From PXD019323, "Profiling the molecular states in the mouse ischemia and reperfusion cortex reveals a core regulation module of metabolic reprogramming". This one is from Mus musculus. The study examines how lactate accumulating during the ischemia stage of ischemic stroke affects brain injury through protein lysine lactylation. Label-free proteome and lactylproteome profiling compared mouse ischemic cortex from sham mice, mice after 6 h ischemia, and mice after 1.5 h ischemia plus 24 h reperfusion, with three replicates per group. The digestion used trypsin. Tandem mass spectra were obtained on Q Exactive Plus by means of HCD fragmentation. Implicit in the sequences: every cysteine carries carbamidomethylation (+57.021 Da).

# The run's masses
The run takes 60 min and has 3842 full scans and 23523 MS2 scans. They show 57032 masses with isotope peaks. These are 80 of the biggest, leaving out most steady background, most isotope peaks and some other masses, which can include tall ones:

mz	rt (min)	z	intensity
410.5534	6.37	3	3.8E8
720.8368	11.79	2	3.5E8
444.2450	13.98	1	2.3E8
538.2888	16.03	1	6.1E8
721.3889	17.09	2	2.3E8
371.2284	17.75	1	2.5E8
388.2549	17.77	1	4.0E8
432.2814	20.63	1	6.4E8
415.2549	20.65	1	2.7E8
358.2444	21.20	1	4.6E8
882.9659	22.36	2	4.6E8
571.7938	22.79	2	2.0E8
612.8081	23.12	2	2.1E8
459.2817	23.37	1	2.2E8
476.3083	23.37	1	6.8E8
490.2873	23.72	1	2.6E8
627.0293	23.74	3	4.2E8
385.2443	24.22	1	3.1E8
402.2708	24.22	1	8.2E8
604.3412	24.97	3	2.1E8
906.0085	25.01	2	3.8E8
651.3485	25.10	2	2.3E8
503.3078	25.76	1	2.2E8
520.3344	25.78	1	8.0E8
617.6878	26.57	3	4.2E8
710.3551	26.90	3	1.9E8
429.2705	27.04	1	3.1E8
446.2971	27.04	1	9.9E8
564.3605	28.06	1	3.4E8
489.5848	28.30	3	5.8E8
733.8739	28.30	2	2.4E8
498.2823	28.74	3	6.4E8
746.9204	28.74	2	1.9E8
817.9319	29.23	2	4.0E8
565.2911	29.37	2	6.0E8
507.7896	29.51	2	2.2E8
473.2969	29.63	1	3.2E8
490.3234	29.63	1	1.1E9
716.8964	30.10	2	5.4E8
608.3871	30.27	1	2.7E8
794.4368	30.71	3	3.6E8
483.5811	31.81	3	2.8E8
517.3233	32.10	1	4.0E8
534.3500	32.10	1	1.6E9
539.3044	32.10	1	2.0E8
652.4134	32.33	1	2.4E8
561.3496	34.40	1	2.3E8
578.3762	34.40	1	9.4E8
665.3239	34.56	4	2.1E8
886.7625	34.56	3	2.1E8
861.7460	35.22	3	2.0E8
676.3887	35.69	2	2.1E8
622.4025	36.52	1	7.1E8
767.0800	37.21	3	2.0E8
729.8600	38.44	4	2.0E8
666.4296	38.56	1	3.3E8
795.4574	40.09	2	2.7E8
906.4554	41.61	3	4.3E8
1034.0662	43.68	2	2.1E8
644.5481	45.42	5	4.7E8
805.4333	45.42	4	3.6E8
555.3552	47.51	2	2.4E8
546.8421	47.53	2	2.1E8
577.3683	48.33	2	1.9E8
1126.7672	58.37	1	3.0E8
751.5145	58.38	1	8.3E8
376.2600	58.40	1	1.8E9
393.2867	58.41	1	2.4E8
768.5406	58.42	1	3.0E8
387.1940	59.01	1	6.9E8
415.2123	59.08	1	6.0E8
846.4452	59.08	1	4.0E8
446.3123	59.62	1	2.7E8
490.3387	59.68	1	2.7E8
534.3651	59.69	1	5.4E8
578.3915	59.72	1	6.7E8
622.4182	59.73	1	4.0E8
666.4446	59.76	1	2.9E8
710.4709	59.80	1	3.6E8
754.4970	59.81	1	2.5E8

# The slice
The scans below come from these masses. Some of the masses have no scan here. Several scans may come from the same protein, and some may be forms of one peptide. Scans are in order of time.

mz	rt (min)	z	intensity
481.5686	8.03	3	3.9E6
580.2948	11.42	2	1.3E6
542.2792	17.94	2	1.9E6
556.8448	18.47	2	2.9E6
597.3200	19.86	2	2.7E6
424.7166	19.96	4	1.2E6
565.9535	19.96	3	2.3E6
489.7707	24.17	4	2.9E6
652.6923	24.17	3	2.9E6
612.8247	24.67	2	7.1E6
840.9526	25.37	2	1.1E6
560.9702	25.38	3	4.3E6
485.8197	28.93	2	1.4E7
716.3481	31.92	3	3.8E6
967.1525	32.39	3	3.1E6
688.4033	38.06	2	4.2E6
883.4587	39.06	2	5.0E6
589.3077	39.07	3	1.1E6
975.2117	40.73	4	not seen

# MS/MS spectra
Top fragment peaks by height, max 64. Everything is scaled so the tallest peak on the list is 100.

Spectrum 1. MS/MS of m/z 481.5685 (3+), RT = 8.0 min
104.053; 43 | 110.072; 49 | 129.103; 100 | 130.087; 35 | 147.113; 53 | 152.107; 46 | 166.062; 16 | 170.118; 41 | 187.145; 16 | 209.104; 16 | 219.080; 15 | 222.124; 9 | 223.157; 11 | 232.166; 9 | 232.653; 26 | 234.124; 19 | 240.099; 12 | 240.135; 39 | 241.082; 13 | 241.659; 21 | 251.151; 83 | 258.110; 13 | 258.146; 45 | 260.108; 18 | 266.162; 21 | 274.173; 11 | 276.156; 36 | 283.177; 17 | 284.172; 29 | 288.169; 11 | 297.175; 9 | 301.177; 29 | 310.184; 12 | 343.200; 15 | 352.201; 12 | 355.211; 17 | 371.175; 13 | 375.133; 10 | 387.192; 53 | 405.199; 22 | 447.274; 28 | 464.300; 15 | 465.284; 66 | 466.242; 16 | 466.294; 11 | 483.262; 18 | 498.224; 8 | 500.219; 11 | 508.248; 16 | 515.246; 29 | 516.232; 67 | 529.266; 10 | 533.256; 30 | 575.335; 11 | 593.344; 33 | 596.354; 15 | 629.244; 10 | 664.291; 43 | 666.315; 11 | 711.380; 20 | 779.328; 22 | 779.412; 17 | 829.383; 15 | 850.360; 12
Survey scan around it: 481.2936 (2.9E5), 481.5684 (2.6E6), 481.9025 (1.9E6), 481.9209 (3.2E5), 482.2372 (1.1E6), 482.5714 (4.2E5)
Identified fragments: 104.053 [imm(M)]; 110.072 [imm(H)]; 129.103 [y1-H2O]; 130.087 [y1-NH3]; 147.113 [y1]; 223.157 [a2]; 240.099 [int QE-H2O]; 251.151 [b2]; 258.110 [int QE]; 258.146 [y2-H2O]; 260.108 [int MQ]; 276.156 [y2]; 288.169 [b4-H2O++]; 297.175 [b4++]; 343.200 [int K(hib)Q]; 352.201 [int HK(hib)]; 375.133 [int DMQ]; 387.192 [y3-H2O]; 405.199 [y3]; 447.274 [b3-H2O]; 465.284 [b3]; 515.246 [y4-H2O]; 516.232 [y4-NH3]; 529.266 [int K(hib)QAD]; 533.256 [y4]; 575.335 [b4-H2O]; 593.344 [b4]; 664.291 [y5]; 779.328 [y6]; 779.412 [b6]; 850.360 [y7]
Candidate peptides:
1) LHK(hib)QADMQEEK | strong, 90%
Source protein: Puromycin-sensitive aminopeptidase (Npepps, Q11011)

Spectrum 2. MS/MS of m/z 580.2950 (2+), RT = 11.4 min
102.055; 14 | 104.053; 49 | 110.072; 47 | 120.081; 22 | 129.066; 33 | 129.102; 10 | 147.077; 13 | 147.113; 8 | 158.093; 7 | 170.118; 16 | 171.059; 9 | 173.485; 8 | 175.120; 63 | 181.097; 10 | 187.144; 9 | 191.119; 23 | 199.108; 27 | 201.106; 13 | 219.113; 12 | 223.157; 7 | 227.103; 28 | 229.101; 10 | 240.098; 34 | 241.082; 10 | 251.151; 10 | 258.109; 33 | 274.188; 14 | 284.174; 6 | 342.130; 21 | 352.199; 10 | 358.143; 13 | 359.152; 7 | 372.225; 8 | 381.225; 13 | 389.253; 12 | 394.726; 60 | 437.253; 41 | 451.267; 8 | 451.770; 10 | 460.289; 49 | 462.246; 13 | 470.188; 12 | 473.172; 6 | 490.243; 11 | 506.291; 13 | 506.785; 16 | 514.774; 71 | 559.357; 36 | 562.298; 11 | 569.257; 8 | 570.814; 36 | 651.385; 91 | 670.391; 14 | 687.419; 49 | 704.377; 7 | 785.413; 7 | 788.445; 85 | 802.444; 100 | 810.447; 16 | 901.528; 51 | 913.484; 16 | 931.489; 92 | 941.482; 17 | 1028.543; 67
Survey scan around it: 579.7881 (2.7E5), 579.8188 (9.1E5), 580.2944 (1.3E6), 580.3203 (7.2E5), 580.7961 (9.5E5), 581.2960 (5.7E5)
Identified fragments: 102.055 [imm(E)]; 104.053 [imm(M)]; 158.093 [y1-NH3]; 175.120 [y1]; 199.108 [int PE-CO]; 201.106 [a2]; 227.103 [int PE]; 229.101 [b2]; 342.130 [int PED]; 358.143 [b3]; 372.225 [y2-NH3]; 389.253 [y2]; 460.289 [y3]; 470.188 [int PEDQ]; 473.172 [b4]; 514.774 [y8++]; 559.357 [y4]; 569.257 [int PEDQV]; 670.391 [y5-NH3]; 687.419 [y5]; 785.413 [y6-NH3]; 802.444 [y6]; 913.484 [y7-H2O]; 931.489 [y7]; 1028.543 [y8]
Candidate peptides:
1) MPEDQVAK(hib)R | strong, 90%
Source protein: Neurofascin (Nfasc, Q810U3)

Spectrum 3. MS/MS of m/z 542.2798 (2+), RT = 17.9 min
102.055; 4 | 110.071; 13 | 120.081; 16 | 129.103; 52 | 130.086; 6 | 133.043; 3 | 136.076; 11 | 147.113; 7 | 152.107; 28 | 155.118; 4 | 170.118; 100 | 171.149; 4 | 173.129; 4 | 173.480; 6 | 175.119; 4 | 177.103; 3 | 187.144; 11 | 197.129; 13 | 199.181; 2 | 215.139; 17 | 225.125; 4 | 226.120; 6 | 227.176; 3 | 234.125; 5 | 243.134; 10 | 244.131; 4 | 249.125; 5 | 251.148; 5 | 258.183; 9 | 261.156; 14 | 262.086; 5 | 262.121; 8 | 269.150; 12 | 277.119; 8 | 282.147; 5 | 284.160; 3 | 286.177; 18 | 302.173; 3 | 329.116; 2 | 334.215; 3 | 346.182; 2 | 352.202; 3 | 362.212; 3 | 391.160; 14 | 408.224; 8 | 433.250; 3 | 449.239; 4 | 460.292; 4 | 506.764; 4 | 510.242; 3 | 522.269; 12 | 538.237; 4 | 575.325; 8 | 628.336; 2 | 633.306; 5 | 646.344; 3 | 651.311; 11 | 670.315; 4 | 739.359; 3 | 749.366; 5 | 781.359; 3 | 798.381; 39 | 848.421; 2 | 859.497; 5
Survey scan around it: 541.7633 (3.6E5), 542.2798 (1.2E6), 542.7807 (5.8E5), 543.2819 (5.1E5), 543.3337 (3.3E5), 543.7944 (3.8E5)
Identified fragments: 102.055 [imm(E)]; 120.081 [imm(F)]; 129.103 [y1-H2O]; 130.086 [y1-NH3]; 147.113 [y1]; 244.131 [y2-NH3]; 258.183 [a2]; 261.156 [y2]; 269.150 [b2-NH3]; 286.177 [b2]; 391.160 [int FEN]; 408.224 [y3]; 433.250 [b3]; 506.764 [y7++]; 522.269 [y4]; 633.306 [y5-H2O]; 651.311 [y5]; 781.359 [y6-NH3]; 798.381 [y6]
Candidate peptides:
1) AK(hib)FENFNK | strong, 90%
Source protein: Neurofascin (Nfasc, Q810U3)

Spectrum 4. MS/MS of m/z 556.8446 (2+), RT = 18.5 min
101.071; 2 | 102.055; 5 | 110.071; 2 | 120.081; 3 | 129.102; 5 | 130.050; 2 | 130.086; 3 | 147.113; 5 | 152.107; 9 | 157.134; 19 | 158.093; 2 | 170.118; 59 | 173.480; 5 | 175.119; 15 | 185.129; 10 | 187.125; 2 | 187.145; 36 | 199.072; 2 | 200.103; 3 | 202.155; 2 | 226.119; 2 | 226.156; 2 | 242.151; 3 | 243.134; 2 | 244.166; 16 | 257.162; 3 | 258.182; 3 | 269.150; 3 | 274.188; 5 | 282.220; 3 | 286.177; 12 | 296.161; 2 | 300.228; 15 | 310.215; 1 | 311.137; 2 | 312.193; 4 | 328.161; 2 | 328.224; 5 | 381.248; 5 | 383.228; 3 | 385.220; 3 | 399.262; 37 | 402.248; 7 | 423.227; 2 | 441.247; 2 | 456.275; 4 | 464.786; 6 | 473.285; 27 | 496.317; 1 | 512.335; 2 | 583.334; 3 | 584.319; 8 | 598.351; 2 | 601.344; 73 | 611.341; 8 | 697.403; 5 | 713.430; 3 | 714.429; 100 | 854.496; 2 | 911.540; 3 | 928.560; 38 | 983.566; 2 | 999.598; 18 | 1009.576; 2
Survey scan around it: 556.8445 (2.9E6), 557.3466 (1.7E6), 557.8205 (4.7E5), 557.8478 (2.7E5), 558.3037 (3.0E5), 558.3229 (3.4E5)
Identified fragments: 101.071 [imm(Q)]; 157.134 [a2]; 158.093 [y1-NH3]; 175.119 [y1]; 185.129 [b2]; 200.103 [int QA]; 242.151 [int LQ]; 257.162 [y2-NH3]; 258.182 [int AK(hib)-CO]; 274.188 [y2]; 286.177 [int AK(hib)]; 300.228 [int K(hib)L-CO]; 312.193 [b5-NH3++]; 328.161 [int QAQ]; 328.224 [int K(hib)L]; 381.248 [b3-H2O]; 385.220 [y3-NH3]; 399.262 [b3]; 402.248 [y3]; 441.247 [int LQAQ]; 456.275 [y7-NH3++]; 464.786 [y7++]; 473.285 [y4]; 584.319 [y5-NH3]; 601.344 [y5]; 697.403 [y6-NH3]; 714.429 [y6]; 911.540 [y7-NH3]; 928.560 [y7]; 999.598 [y8]
Candidate peptides:
1) LAK(hib)LQAQVR | strong, 90%
Source protein: Transcription factor BTF3 (Btf3, Q64152) (or a close relative)

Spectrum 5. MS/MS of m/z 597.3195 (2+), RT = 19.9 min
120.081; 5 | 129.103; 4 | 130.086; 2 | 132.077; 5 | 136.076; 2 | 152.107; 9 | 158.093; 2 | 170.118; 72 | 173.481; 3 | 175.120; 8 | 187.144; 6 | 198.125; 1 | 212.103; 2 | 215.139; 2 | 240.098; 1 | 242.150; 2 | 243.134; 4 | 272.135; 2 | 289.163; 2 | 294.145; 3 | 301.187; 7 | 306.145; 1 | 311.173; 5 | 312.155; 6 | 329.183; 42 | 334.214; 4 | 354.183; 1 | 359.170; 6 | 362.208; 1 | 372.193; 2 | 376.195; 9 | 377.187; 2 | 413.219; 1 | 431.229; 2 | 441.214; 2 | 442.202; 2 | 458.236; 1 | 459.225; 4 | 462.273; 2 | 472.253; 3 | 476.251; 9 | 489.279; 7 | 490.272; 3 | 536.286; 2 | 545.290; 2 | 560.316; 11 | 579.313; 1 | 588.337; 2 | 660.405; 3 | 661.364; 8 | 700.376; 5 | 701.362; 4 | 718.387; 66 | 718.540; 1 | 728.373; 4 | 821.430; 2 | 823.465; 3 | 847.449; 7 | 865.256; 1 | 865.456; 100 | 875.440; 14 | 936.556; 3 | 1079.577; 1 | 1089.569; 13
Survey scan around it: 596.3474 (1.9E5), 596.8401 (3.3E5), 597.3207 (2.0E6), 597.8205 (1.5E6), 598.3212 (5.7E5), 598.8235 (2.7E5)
Identified fragments: 120.081 [imm(F)]; 158.093 [y1-NH3]; 175.120 [y1]; 272.135 [y2-NH3]; 289.163 [y2]; 301.187 [a2]; 306.145 [int FGT]; 311.173 [b2-H2O]; 312.155 [b2-NH3]; 329.183 [b2]; 334.214 [int K(hib)F-CO]; 359.170 [y3-NH3]; 362.208 [int K(hib)F]; 376.195 [y3]; 458.236 [b3-H2O]; 459.225 [b3-NH3]; 472.253 [y4-NH3]; 476.251 [b3]; 489.279 [y4]; 560.316 [y5]; 661.364 [y6]; 700.376 [y7-H2O]; 701.362 [y7-NH3]; 718.387 [y7]; 847.449 [y8-H2O]; 865.456 [y8]; 1079.577 [y9]
Candidate peptides:
1) NK(hib)FGTALSNR | strong, 90%
Source protein: Neurofascin (Nfasc, Q810U3)

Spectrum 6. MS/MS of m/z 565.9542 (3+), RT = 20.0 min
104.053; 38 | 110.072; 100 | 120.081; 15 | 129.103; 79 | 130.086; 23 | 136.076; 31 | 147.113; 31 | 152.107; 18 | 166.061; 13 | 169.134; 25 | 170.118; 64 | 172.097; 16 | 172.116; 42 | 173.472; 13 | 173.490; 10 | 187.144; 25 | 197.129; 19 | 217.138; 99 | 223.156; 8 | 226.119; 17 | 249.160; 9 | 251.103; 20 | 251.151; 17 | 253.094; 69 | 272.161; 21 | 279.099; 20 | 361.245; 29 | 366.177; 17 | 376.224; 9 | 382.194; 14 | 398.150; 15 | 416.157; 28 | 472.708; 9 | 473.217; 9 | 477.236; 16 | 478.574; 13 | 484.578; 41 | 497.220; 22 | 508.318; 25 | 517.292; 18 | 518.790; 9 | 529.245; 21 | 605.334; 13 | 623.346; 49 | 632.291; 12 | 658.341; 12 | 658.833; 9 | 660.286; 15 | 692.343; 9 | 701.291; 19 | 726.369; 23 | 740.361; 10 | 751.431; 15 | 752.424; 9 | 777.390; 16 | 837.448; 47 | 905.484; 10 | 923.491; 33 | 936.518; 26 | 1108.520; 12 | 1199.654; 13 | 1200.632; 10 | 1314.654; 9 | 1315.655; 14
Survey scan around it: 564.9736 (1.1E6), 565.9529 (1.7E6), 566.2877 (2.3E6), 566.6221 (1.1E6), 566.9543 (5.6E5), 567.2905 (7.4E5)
Identified fragments: 104.053 [imm(M)]; 110.072 [imm(H)]; 120.081 [imm(F)]; 129.103 [y1-H2O]; 130.086 [y1-NH3]; 136.076 [imm(Y)]; 147.113 [y1]; 217.138 [a2]; 223.156 [int LH-CO]; 251.103 [int DY-CO]; 251.151 [int LH]; 253.094 [int HD]; 279.099 [int DY]; 361.245 [y2]; 366.177 [int LHD]; 376.224 [y5++]; 382.194 [b3]; 416.157 [int HDY]; 473.217 [b8++]; 477.236 [int DFK(hib)]; 484.578 [y11+++]; 497.220 [b4]; 508.318 [y3]; 518.790 [y8++]; 529.245 [int LHDY]; 605.334 [y4-H2O]; 623.346 [y4]; 632.291 [a5]; 660.286 [b5]; 726.369 [y11++]; 751.431 [y5]; 905.484 [y7-H2O]; 923.491 [y7]; 1199.654 [y9]; 1314.654 [y10]; 1315.655 [y10 isotope]
Candidate peptides:
1) MLHDYIGDKDFK(hib)K | strong, 90%
Source protein: Puromycin-sensitive aminopeptidase (Npepps, Q11011)

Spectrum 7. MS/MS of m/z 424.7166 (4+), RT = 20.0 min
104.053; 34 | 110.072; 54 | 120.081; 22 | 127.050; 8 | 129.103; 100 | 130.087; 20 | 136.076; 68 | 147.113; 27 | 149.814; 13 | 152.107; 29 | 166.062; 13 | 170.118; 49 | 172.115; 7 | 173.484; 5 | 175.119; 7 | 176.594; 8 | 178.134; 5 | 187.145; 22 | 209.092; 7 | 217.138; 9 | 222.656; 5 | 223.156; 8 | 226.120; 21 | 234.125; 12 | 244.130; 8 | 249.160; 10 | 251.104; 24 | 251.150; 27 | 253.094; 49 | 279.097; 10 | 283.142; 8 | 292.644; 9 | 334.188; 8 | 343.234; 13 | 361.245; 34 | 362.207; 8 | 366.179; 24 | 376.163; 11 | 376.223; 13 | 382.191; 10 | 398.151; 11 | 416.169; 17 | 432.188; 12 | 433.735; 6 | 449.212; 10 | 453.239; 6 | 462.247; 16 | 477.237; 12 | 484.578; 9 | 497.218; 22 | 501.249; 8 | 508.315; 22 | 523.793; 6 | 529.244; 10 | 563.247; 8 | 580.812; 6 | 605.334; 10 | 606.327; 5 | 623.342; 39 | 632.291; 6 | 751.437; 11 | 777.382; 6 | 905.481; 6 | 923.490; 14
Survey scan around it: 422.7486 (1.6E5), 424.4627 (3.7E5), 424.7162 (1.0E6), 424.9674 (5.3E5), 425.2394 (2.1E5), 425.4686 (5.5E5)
Same neutral mass as scan 6, in a different charge state and at about the same time. Recurring here: that scan's y1, y2, y3, y4, y5, y5++, y7 and y11+++.
Identified fragments: 104.053 [imm(M)]; 110.072 [imm(H)]; 120.081 [imm(F)]; 129.103 [y1-H2O]; 130.087 [y1-NH3]; 136.076 [imm(Y)]; 147.113 [y1]; 217.138 [a2]; 244.130 [int DK]; 251.104 [int DY-CO]; 251.150 [y5+++]; 253.094 [int HD]; 279.097 [int DY]; 343.234 [y2-H2O]; 361.245 [y2]; 362.207 [int FK(hib)]; 366.179 [int LHD]; 376.223 [y5++]; 382.191 [b3]; 433.735 [y6++]; 453.239 [y7-H2O++]; 462.247 [y7++]; 477.237 [int DFK(hib)]; 484.578 [y11+++]; 497.218 [b4]; 508.315 [y3]; 529.244 [int LHDY]; 605.334 [y4-H2O]; 623.342 [y4]; 751.437 [y5]; 905.481 [y7-H2O]; 923.490 [y7]
Candidate peptides:
1) MLHDYIGDKDFK(hib)K | strong, 90%
Source protein: Puromycin-sensitive aminopeptidase (Npepps, Q11011)

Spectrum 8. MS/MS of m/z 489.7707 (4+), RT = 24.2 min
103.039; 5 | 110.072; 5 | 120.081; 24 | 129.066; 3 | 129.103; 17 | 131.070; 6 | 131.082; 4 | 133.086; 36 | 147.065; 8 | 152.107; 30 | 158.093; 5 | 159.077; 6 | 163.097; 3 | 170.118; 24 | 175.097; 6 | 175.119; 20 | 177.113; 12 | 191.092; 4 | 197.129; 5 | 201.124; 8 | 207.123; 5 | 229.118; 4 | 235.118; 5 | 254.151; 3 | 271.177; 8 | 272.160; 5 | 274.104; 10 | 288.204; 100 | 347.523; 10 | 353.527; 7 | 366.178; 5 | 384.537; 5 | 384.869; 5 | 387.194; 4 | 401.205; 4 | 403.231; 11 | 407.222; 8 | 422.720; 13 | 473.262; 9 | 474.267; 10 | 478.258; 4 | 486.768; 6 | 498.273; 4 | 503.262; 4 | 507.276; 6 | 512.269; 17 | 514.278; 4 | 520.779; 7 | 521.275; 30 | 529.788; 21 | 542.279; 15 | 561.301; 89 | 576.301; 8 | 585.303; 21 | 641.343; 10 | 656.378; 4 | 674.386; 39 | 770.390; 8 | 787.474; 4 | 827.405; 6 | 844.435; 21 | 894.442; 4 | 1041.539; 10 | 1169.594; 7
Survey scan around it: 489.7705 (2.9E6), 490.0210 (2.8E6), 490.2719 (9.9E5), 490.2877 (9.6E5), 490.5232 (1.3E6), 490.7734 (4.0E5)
Identified fragments: 110.072 [imm(H)]; 120.081 [imm(F)]; 131.082 [int SA-CO]; 158.093 [y1-NH3]; 159.077 [int SA]; 175.119 [y1]; 201.124 [int LS]; 229.118 [int VE]; 271.177 [y2-NH3]; 272.160 [int GK(hib)]; 274.104 [int SAD]; 288.204 [y2]; 366.178 [int EHV]; 401.205 [int EGK(hib)]; 403.231 [y3]; 474.267 [y4]; 512.269 [b8-H2O++]; 514.278 [a4]; 521.275 [b8++]; 542.279 [b4]; 561.301 [y5]; 576.301 [b9-H2O++]; 585.303 [b9++]; 641.343 [b5]; 656.378 [y6-H2O]; 674.386 [y6]; 770.390 [b6]; 787.474 [y7]; 827.405 [b7]; 1041.539 [b8]; 1169.594 [b9]
Candidate peptides:
1) FKEHVEGK(hib)QILSADLR | strong, 90%
Source protein: Puromycin-sensitive aminopeptidase (Npepps, Q11011)

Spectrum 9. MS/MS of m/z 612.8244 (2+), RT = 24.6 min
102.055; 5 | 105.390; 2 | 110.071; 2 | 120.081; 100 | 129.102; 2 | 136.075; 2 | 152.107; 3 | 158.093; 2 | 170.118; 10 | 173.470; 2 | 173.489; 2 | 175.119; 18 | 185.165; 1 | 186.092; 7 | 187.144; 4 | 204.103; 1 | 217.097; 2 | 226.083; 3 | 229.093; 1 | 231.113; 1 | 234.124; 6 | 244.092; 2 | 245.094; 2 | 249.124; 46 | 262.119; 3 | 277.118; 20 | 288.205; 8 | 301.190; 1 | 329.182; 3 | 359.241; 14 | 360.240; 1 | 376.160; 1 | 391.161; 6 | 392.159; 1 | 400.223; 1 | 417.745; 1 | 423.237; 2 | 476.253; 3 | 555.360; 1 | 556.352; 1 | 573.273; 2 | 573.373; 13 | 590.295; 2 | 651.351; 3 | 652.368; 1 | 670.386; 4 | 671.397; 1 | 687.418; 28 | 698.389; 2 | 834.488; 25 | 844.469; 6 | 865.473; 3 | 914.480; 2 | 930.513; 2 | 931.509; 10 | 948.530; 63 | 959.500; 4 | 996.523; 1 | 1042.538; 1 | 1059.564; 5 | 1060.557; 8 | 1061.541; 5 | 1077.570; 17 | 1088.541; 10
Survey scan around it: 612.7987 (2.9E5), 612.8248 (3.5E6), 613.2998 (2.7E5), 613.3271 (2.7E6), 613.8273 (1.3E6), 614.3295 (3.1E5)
Identified fragments: 102.055 [imm(E)]; 120.081 [imm(F)]; 158.093 [y1-NH3]; 175.119 [y1]; 226.083 [int EN-H2O]; 234.124 [int NF-CO]; 244.092 [int EN]; 249.124 [a2]; 262.119 [int NF]; 277.118 [b2]; 288.205 [y2]; 301.190 [int NK(hib)-CO]; 329.182 [int NK(hib)]; 359.241 [y3]; 376.160 [int NFN]; 391.161 [b3]; 400.223 [int NK(hib)A]; 417.745 [y6++]; 476.253 [int FNK(hib)]; 555.360 [y4-H2O]; 556.352 [y4-NH3]; 573.373 [y4]; 590.295 [int NFNK(hib)]; 670.386 [y5-NH3]; 687.418 [y5]; 834.488 [y6]; 931.509 [y7-NH3]; 948.530 [y7]; 1059.564 [y8-H2O]; 1077.570 [y8]
Candidate peptides:
1) FENFNK(hib)ALR | strong, 90%
Source protein: Neurofascin (Nfasc, Q810U3)

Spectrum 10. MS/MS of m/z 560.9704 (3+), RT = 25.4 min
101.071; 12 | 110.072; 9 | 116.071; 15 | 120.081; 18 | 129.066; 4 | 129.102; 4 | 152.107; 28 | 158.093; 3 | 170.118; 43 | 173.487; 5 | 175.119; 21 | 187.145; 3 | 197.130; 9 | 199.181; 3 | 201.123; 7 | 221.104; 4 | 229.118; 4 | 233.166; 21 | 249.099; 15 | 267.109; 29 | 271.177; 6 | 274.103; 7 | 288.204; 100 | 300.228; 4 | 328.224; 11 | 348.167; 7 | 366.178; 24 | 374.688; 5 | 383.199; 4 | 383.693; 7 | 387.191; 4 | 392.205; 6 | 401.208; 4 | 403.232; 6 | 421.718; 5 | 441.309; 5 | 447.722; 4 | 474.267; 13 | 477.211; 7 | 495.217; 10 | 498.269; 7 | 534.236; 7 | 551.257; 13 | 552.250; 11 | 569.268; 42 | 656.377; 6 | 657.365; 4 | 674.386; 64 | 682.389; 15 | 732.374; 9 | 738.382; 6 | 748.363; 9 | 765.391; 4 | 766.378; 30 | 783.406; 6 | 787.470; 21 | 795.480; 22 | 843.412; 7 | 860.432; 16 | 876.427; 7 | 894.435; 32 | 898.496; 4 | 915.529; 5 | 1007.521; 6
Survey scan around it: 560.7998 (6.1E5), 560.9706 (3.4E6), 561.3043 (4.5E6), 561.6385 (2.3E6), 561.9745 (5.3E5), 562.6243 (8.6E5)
Against scan 8, the neutral mass is about 275.16 Da lighter. The peaks in common include scan 8's y1, y2, y3, y4, y6 and y7. Moved by the same mass, divided by the ion's charge: that scan's b4 to 267.109 (b2 here), b5 to 366.178 (b3 here), b6 to 495.217 (b4 here), b8 to 766.378 (b6 here), b8++ to 383.693 (b6++ here).
Identified fragments: 101.071 [imm(Q)]; 110.072 [imm(H)]; 158.093 [y1-NH3]; 175.119 [y1]; 201.123 [int LS]; 229.118 [int VE]; 249.099 [b2-H2O]; 267.109 [b2]; 271.177 [y2-NH3]; 274.103 [int SAD]; 288.204 [y2]; 348.167 [b3-H2O]; 366.178 [b3]; 374.688 [b6-H2O++]; 383.693 [b6++]; 387.191 [int LSAD]; 401.208 [int EGK(hib)]; 403.232 [y3]; 447.722 [b7++]; 474.267 [y4]; 477.211 [b4-H2O]; 495.217 [b4]; 534.236 [b5-H2O]; 656.377 [y6-H2O]; 657.365 [y6-NH3]; 674.386 [y6]; 738.382 [a6]; 748.363 [b6-H2O]; 766.378 [b6]; 787.470 [y7]; 876.427 [b7-H2O]; 894.435 [b7]; 898.496 [y8-NH3]; 915.529 [y8]; 1007.521 [b8]
Candidate peptides:
1) EHVEGK(hib)QILSADLR | strong, 90%
Source protein: Puromycin-sensitive aminopeptidase (Npepps, Q11011)

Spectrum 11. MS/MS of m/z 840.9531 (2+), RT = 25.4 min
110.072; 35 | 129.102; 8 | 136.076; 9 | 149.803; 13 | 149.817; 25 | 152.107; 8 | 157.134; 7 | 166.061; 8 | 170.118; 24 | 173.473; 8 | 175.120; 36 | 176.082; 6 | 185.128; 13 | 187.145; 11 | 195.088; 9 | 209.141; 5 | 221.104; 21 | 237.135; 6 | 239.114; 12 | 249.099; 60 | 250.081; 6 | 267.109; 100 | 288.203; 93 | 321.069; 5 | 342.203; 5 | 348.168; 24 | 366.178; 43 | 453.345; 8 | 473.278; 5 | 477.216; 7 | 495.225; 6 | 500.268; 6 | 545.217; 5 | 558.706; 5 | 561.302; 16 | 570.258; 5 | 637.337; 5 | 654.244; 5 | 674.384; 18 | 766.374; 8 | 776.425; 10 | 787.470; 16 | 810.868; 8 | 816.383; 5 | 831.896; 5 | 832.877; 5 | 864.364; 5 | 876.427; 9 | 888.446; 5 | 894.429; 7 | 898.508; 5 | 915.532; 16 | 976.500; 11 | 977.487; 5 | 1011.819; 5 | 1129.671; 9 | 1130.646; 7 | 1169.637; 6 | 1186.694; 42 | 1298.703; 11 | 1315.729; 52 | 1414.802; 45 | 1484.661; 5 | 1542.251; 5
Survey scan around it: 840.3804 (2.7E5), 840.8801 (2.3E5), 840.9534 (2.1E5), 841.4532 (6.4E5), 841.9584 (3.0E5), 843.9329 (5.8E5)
The same neutral mass as scan 10, at another charge and at about the same time. Shared peaks include that scan's b4, b6, b7, y1, y2, y6, y7 and y8.
Identified fragments: 110.072 [imm(H)]; 175.120 [y1]; 209.141 [int HV-CO]; 237.135 [int HV]; 239.114 [a2]; 249.099 [b2-H2O]; 267.109 [b2]; 288.203 [y2]; 348.168 [b3-H2O]; 366.178 [b3]; 477.216 [b4-H2O]; 495.225 [b4]; 561.302 [y5]; 674.384 [y6]; 766.374 [b6]; 776.425 [y13++]; 787.470 [y7]; 876.427 [b7-H2O]; 894.429 [b7]; 898.508 [y8-NH3]; 915.532 [y8]; 1129.671 [y9]; 1186.694 [y10]; 1298.703 [y11-NH3]; 1315.729 [y11]; 1414.802 [y12]
Candidate peptides:
1) EHVEGK(hib)QILSADLR | strong, 90%
Source protein: Puromycin-sensitive aminopeptidase (Npepps, Q11011)

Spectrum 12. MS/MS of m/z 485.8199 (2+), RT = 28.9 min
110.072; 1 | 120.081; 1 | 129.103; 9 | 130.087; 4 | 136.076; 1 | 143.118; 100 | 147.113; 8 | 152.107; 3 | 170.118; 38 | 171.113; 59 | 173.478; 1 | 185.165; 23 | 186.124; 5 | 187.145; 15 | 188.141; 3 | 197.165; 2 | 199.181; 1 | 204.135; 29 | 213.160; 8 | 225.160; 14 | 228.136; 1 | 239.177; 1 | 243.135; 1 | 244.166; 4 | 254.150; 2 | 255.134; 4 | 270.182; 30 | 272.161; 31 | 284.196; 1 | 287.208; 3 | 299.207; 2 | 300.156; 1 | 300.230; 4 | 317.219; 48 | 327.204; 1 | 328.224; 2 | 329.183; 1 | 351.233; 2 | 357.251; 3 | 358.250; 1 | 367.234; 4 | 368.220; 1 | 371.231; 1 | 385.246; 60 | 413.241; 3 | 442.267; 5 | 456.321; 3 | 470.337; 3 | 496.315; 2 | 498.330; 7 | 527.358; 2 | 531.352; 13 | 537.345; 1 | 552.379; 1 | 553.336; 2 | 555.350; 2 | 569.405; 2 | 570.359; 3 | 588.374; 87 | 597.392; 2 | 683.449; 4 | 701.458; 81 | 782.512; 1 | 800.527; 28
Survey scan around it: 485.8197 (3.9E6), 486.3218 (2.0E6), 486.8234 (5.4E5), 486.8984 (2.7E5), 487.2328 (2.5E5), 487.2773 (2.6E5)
Identified fragments: 129.103 [y1-H2O]; 130.087 [y1-NH3]; 143.118 [a2]; 147.113 [y1]; 171.113 [b2]; 185.165 [int LV-CO]; 186.124 [y2-H2O]; 204.135 [y2]; 213.160 [int LV]; 244.166 [int GK(hib)-CO]; 270.182 [b3]; 272.161 [int GK(hib)]; 299.207 [y3-H2O]; 300.230 [int K(hib)L-CO]; 317.219 [y3]; 328.224 [int K(hib)L]; 351.233 [y6++]; 385.246 [int LGK(hib)]; 442.267 [int GK(hib)LG]; 498.330 [int LGK(hib)L]; 531.352 [y4]; 588.374 [y5]; 701.458 [y6]; 800.527 [y7]
Candidate peptides:
1) GLVLGK(hib)LGK | strong, 90%
Source protein: Puromycin-sensitive aminopeptidase (Npepps, Q11011)

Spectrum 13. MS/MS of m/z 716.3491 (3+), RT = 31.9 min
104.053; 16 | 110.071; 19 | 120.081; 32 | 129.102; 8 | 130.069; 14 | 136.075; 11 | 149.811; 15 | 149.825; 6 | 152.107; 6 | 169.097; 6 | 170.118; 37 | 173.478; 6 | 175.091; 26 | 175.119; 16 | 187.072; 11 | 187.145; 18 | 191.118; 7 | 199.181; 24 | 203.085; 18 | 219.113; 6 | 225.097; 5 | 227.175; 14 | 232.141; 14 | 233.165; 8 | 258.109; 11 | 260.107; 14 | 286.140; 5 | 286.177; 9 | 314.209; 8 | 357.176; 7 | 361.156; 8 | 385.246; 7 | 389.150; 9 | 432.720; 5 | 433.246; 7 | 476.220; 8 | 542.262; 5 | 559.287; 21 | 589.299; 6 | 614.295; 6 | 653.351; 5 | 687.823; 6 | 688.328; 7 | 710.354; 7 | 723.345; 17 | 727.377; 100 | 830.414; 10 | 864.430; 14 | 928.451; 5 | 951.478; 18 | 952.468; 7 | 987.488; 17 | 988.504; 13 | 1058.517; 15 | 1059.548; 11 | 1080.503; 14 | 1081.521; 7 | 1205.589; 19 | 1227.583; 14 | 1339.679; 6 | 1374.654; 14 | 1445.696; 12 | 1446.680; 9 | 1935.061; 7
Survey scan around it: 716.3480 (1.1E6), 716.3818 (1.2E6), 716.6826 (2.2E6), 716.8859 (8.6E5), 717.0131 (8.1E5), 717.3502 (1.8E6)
Identified fragments: 104.053 [imm(M)]; 110.071 [imm(H)]; 120.081 [imm(F)]; 169.097 [int PA]; 175.091 [a2]; 175.119 [y1]; 187.072 [int GE]; 191.118 [int AF-CO]; 203.085 [b2]; 219.113 [int AF]; 225.097 [int SH]; 258.109 [int AGE]; 260.107 [b3]; 286.140 [int GEV]; 286.177 [int K(hib)A]; 314.209 [int VK(hib)]; 357.176 [int AGEV]; 361.156 [a4]; 385.246 [int VK(hib)A]; 389.150 [b4]; 432.720 [y8++]; 433.246 [int K(hib)AF]; 542.262 [y5-NH3]; 559.287 [y5]; 614.295 [y11++]; 687.823 [y12++]; 688.328 [y12++ isotope]; 710.354 [parent-H2O+++]; 723.345 [y13++]; 727.377 [y7]; 830.414 [y14++]; 864.430 [y8]; 951.478 [y9]; 1080.503 [y10]; 1227.583 [y11]; 1374.654 [y12]; 1445.696 [y13]
Candidate peptides:
1) MAGEVK(hib)AFFESHPAPSAER | strong, 90%
Source protein: Puromycin-sensitive aminopeptidase (Npepps, Q11011)

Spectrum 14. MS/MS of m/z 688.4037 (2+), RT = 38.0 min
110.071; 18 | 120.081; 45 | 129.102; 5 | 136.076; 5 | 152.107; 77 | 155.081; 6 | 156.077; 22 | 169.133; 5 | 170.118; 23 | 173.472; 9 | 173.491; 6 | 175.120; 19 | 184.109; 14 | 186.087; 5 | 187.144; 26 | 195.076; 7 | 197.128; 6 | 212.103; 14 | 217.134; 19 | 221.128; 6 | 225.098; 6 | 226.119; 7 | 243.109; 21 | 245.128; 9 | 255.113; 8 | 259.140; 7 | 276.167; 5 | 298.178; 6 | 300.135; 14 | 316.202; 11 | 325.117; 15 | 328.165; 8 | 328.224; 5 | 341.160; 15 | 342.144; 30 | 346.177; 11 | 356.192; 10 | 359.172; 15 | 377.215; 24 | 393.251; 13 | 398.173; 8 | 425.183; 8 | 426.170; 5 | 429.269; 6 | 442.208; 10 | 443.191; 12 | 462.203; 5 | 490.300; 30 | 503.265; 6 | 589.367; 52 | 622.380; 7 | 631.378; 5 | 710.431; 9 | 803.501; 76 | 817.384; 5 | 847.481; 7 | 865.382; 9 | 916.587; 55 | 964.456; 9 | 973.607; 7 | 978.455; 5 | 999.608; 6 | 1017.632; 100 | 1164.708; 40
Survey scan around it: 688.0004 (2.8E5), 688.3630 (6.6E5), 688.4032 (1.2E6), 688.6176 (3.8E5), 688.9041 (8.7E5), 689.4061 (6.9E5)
Identified fragments: 120.081 [imm(F)]; 175.120 [y1]; 184.109 [a2]; 195.076 [b2-NH3]; 212.103 [b2]; 217.134 [int PF-CO]; 245.128 [int PF]; 259.140 [y2-NH3]; 276.167 [y2]; 328.165 [int PFT-H2O]; 328.224 [int LK(hib)]; 341.160 [b3-H2O]; 342.144 [b3-NH3]; 346.177 [int PFT]; 359.172 [b3]; 377.215 [y3]; 393.251 [y6-H2O++]; 429.269 [int TLK(hib)]; 442.208 [b4-H2O]; 443.191 [b4-NH3]; 490.300 [y4]; 589.367 [y5]; 622.380 [y10-H2O++]; 631.378 [y10++]; 803.501 [y6]; 916.587 [y7]; 1017.632 [y8]; 1164.708 [y9]
Candidate peptides:
1) NPFTLK(hib)VLTTR | strong, 90%
Source protein: Neurofascin (Nfasc, Q810U3)

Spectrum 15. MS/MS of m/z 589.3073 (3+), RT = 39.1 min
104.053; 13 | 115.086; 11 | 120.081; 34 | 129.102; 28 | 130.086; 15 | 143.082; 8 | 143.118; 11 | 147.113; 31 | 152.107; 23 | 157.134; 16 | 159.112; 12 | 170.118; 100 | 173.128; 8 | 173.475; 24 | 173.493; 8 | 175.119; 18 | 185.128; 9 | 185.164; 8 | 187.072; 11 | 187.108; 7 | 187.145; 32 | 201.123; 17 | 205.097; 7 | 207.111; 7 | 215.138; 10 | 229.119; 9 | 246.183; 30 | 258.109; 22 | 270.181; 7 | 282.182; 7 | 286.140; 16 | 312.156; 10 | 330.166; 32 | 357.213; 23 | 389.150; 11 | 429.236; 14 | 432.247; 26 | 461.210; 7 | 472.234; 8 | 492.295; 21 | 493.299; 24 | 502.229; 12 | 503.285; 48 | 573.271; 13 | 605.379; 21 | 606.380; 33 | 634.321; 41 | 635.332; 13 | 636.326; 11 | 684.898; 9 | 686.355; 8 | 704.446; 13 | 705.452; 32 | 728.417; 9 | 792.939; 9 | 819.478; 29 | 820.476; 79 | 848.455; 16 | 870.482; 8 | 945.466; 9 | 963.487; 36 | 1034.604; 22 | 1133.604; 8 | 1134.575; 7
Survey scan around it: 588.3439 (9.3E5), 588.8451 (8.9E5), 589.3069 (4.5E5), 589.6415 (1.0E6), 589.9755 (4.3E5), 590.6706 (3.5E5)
Identified fragments: 104.053 [imm(M)]; 120.081 [imm(F)]; 129.102 [y1-H2O]; 130.086 [y1-NH3]; 147.113 [y1]; 173.128 [a2]; 201.123 [b2]; 246.183 [y2]; 258.109 [int AGE]; 282.182 [b3-H2O]; 286.140 [int VEG]; 357.213 [y3-H2O]; 389.150 [int MAGE]; 429.236 [b4]; 432.247 [y4]; 461.210 [int DK(hib)M]; 503.285 [y5]; 634.321 [y6]; 686.355 [b7-H2O]; 848.455 [y7]; 945.466 [y8-H2O]; 963.487 [y8]; 1133.604 [y10]
Candidate peptides:
1) LSVEGFAVDK(hib)MAGEVK | strong, 90%
Source protein: Puromycin-sensitive aminopeptidase (Npepps, Q11011)

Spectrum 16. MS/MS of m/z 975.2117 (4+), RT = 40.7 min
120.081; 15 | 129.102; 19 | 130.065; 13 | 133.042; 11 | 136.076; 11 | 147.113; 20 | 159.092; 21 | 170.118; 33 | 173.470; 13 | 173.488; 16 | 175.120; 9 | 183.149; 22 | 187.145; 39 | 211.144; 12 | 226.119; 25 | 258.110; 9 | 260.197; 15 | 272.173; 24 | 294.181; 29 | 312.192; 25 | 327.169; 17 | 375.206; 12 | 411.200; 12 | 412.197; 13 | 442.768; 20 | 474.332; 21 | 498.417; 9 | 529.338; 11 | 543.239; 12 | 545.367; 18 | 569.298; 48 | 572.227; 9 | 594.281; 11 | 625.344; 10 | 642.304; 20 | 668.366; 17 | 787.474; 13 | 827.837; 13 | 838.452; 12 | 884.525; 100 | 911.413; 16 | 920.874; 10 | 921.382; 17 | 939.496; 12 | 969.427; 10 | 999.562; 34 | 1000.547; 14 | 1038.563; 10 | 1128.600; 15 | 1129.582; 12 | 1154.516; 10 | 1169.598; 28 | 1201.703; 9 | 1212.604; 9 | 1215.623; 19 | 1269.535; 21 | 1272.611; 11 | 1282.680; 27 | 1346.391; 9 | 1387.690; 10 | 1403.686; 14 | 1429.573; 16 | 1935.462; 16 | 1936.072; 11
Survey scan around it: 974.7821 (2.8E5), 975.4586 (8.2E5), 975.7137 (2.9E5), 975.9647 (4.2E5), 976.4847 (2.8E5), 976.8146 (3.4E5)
Identified fragments: 120.081 [imm(F)]; 129.102 [y1-H2O]; 133.042 [imm(C(cam))]; 136.076 [imm(Y)]; 147.113 [y1]; 159.092 [imm(W)]; 260.197 [y2]; 294.181 [int PIT-H2O]; 312.192 [int PIT]; 411.200 [int PNQA]; 412.197 [int PQW]; 442.768 [y7++]; 474.332 [y3]; 543.239 [int PQWM]; 545.367 [y4]; 594.281 [b5]; 787.474 [y6]; 827.837 [b15++]; 884.525 [y7]; 911.413 [b8]; 920.874 [b16++]; 921.382 [b16++ isotope]; 999.562 [y8]; 1128.600 [y9]; 1154.516 [b11]; 1215.623 [y10]; 1269.535 [b12]; 1403.686 [y12]; 1429.573 [b13]
Candidate peptides:
1) KFCASGPYGGEDCPQWMVPITISTSEDPNQAK(hib)LK | strong, 90%
Source protein: Puromycin-sensitive aminopeptidase (Npepps, Q11011)

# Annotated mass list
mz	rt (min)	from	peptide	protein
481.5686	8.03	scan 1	LHK(hib)QADMQEEK	Npepps
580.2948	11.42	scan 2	MPEDQVAK(hib)R	Nfasc
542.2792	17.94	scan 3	AK(hib)FENFNK	Nfasc
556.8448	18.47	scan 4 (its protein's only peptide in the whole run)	LAK(hib)LQAQVR	Btf3 (or a close relative) (rests on one peptide)
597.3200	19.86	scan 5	NK(hib)FGTALSNR	Nfasc
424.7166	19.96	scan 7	MLHDYIGDKDFK(hib)K	Npepps
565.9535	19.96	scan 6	MLHDYIGDKDFK(hib)K	Npepps
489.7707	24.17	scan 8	FKEHVEGK(hib)QILSADLR	Npepps
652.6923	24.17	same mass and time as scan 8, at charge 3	FKEHVEGK(hib)QILSADLR	Npepps
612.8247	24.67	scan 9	FENFNK(hib)ALR	Nfasc
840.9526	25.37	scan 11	EHVEGK(hib)QILSADLR	Npepps
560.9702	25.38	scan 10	EHVEGK(hib)QILSADLR	Npepps
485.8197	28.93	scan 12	GLVLGK(hib)LGK	Npepps
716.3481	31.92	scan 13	MAGEVK(hib)AFFESHPAPSAER	Npepps
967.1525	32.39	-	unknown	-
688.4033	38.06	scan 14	NPFTLK(hib)VLTTR	Nfasc
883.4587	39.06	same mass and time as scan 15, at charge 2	LSVEGFAVDK(hib)MAGEVK	Npepps
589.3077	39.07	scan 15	LSVEGFAVDK(hib)MAGEVK	Npepps
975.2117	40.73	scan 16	KFCASGPYGGEDCPQWMVPITISTSEDPNQAK(hib)LK	Npepps

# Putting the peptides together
- Scans 1, 6, 7, 8, 10, 11, 12, 13, 15 and 16: 8 peptides of Puromycin-sensitive aminopeptidase (Npepps, Q11011). These scans cover residues 448-460, 526-559, 708-716, 730-745, 767-777 and 855-883 of its 920 residues.
- Scans 2, 3, 5, 9 and 14: 5 peptides of Neurofascin (Nfasc, Q810U3). These scans cover residues 122-131, 227-237, 292-302 and 527-535 of its 1240 residues.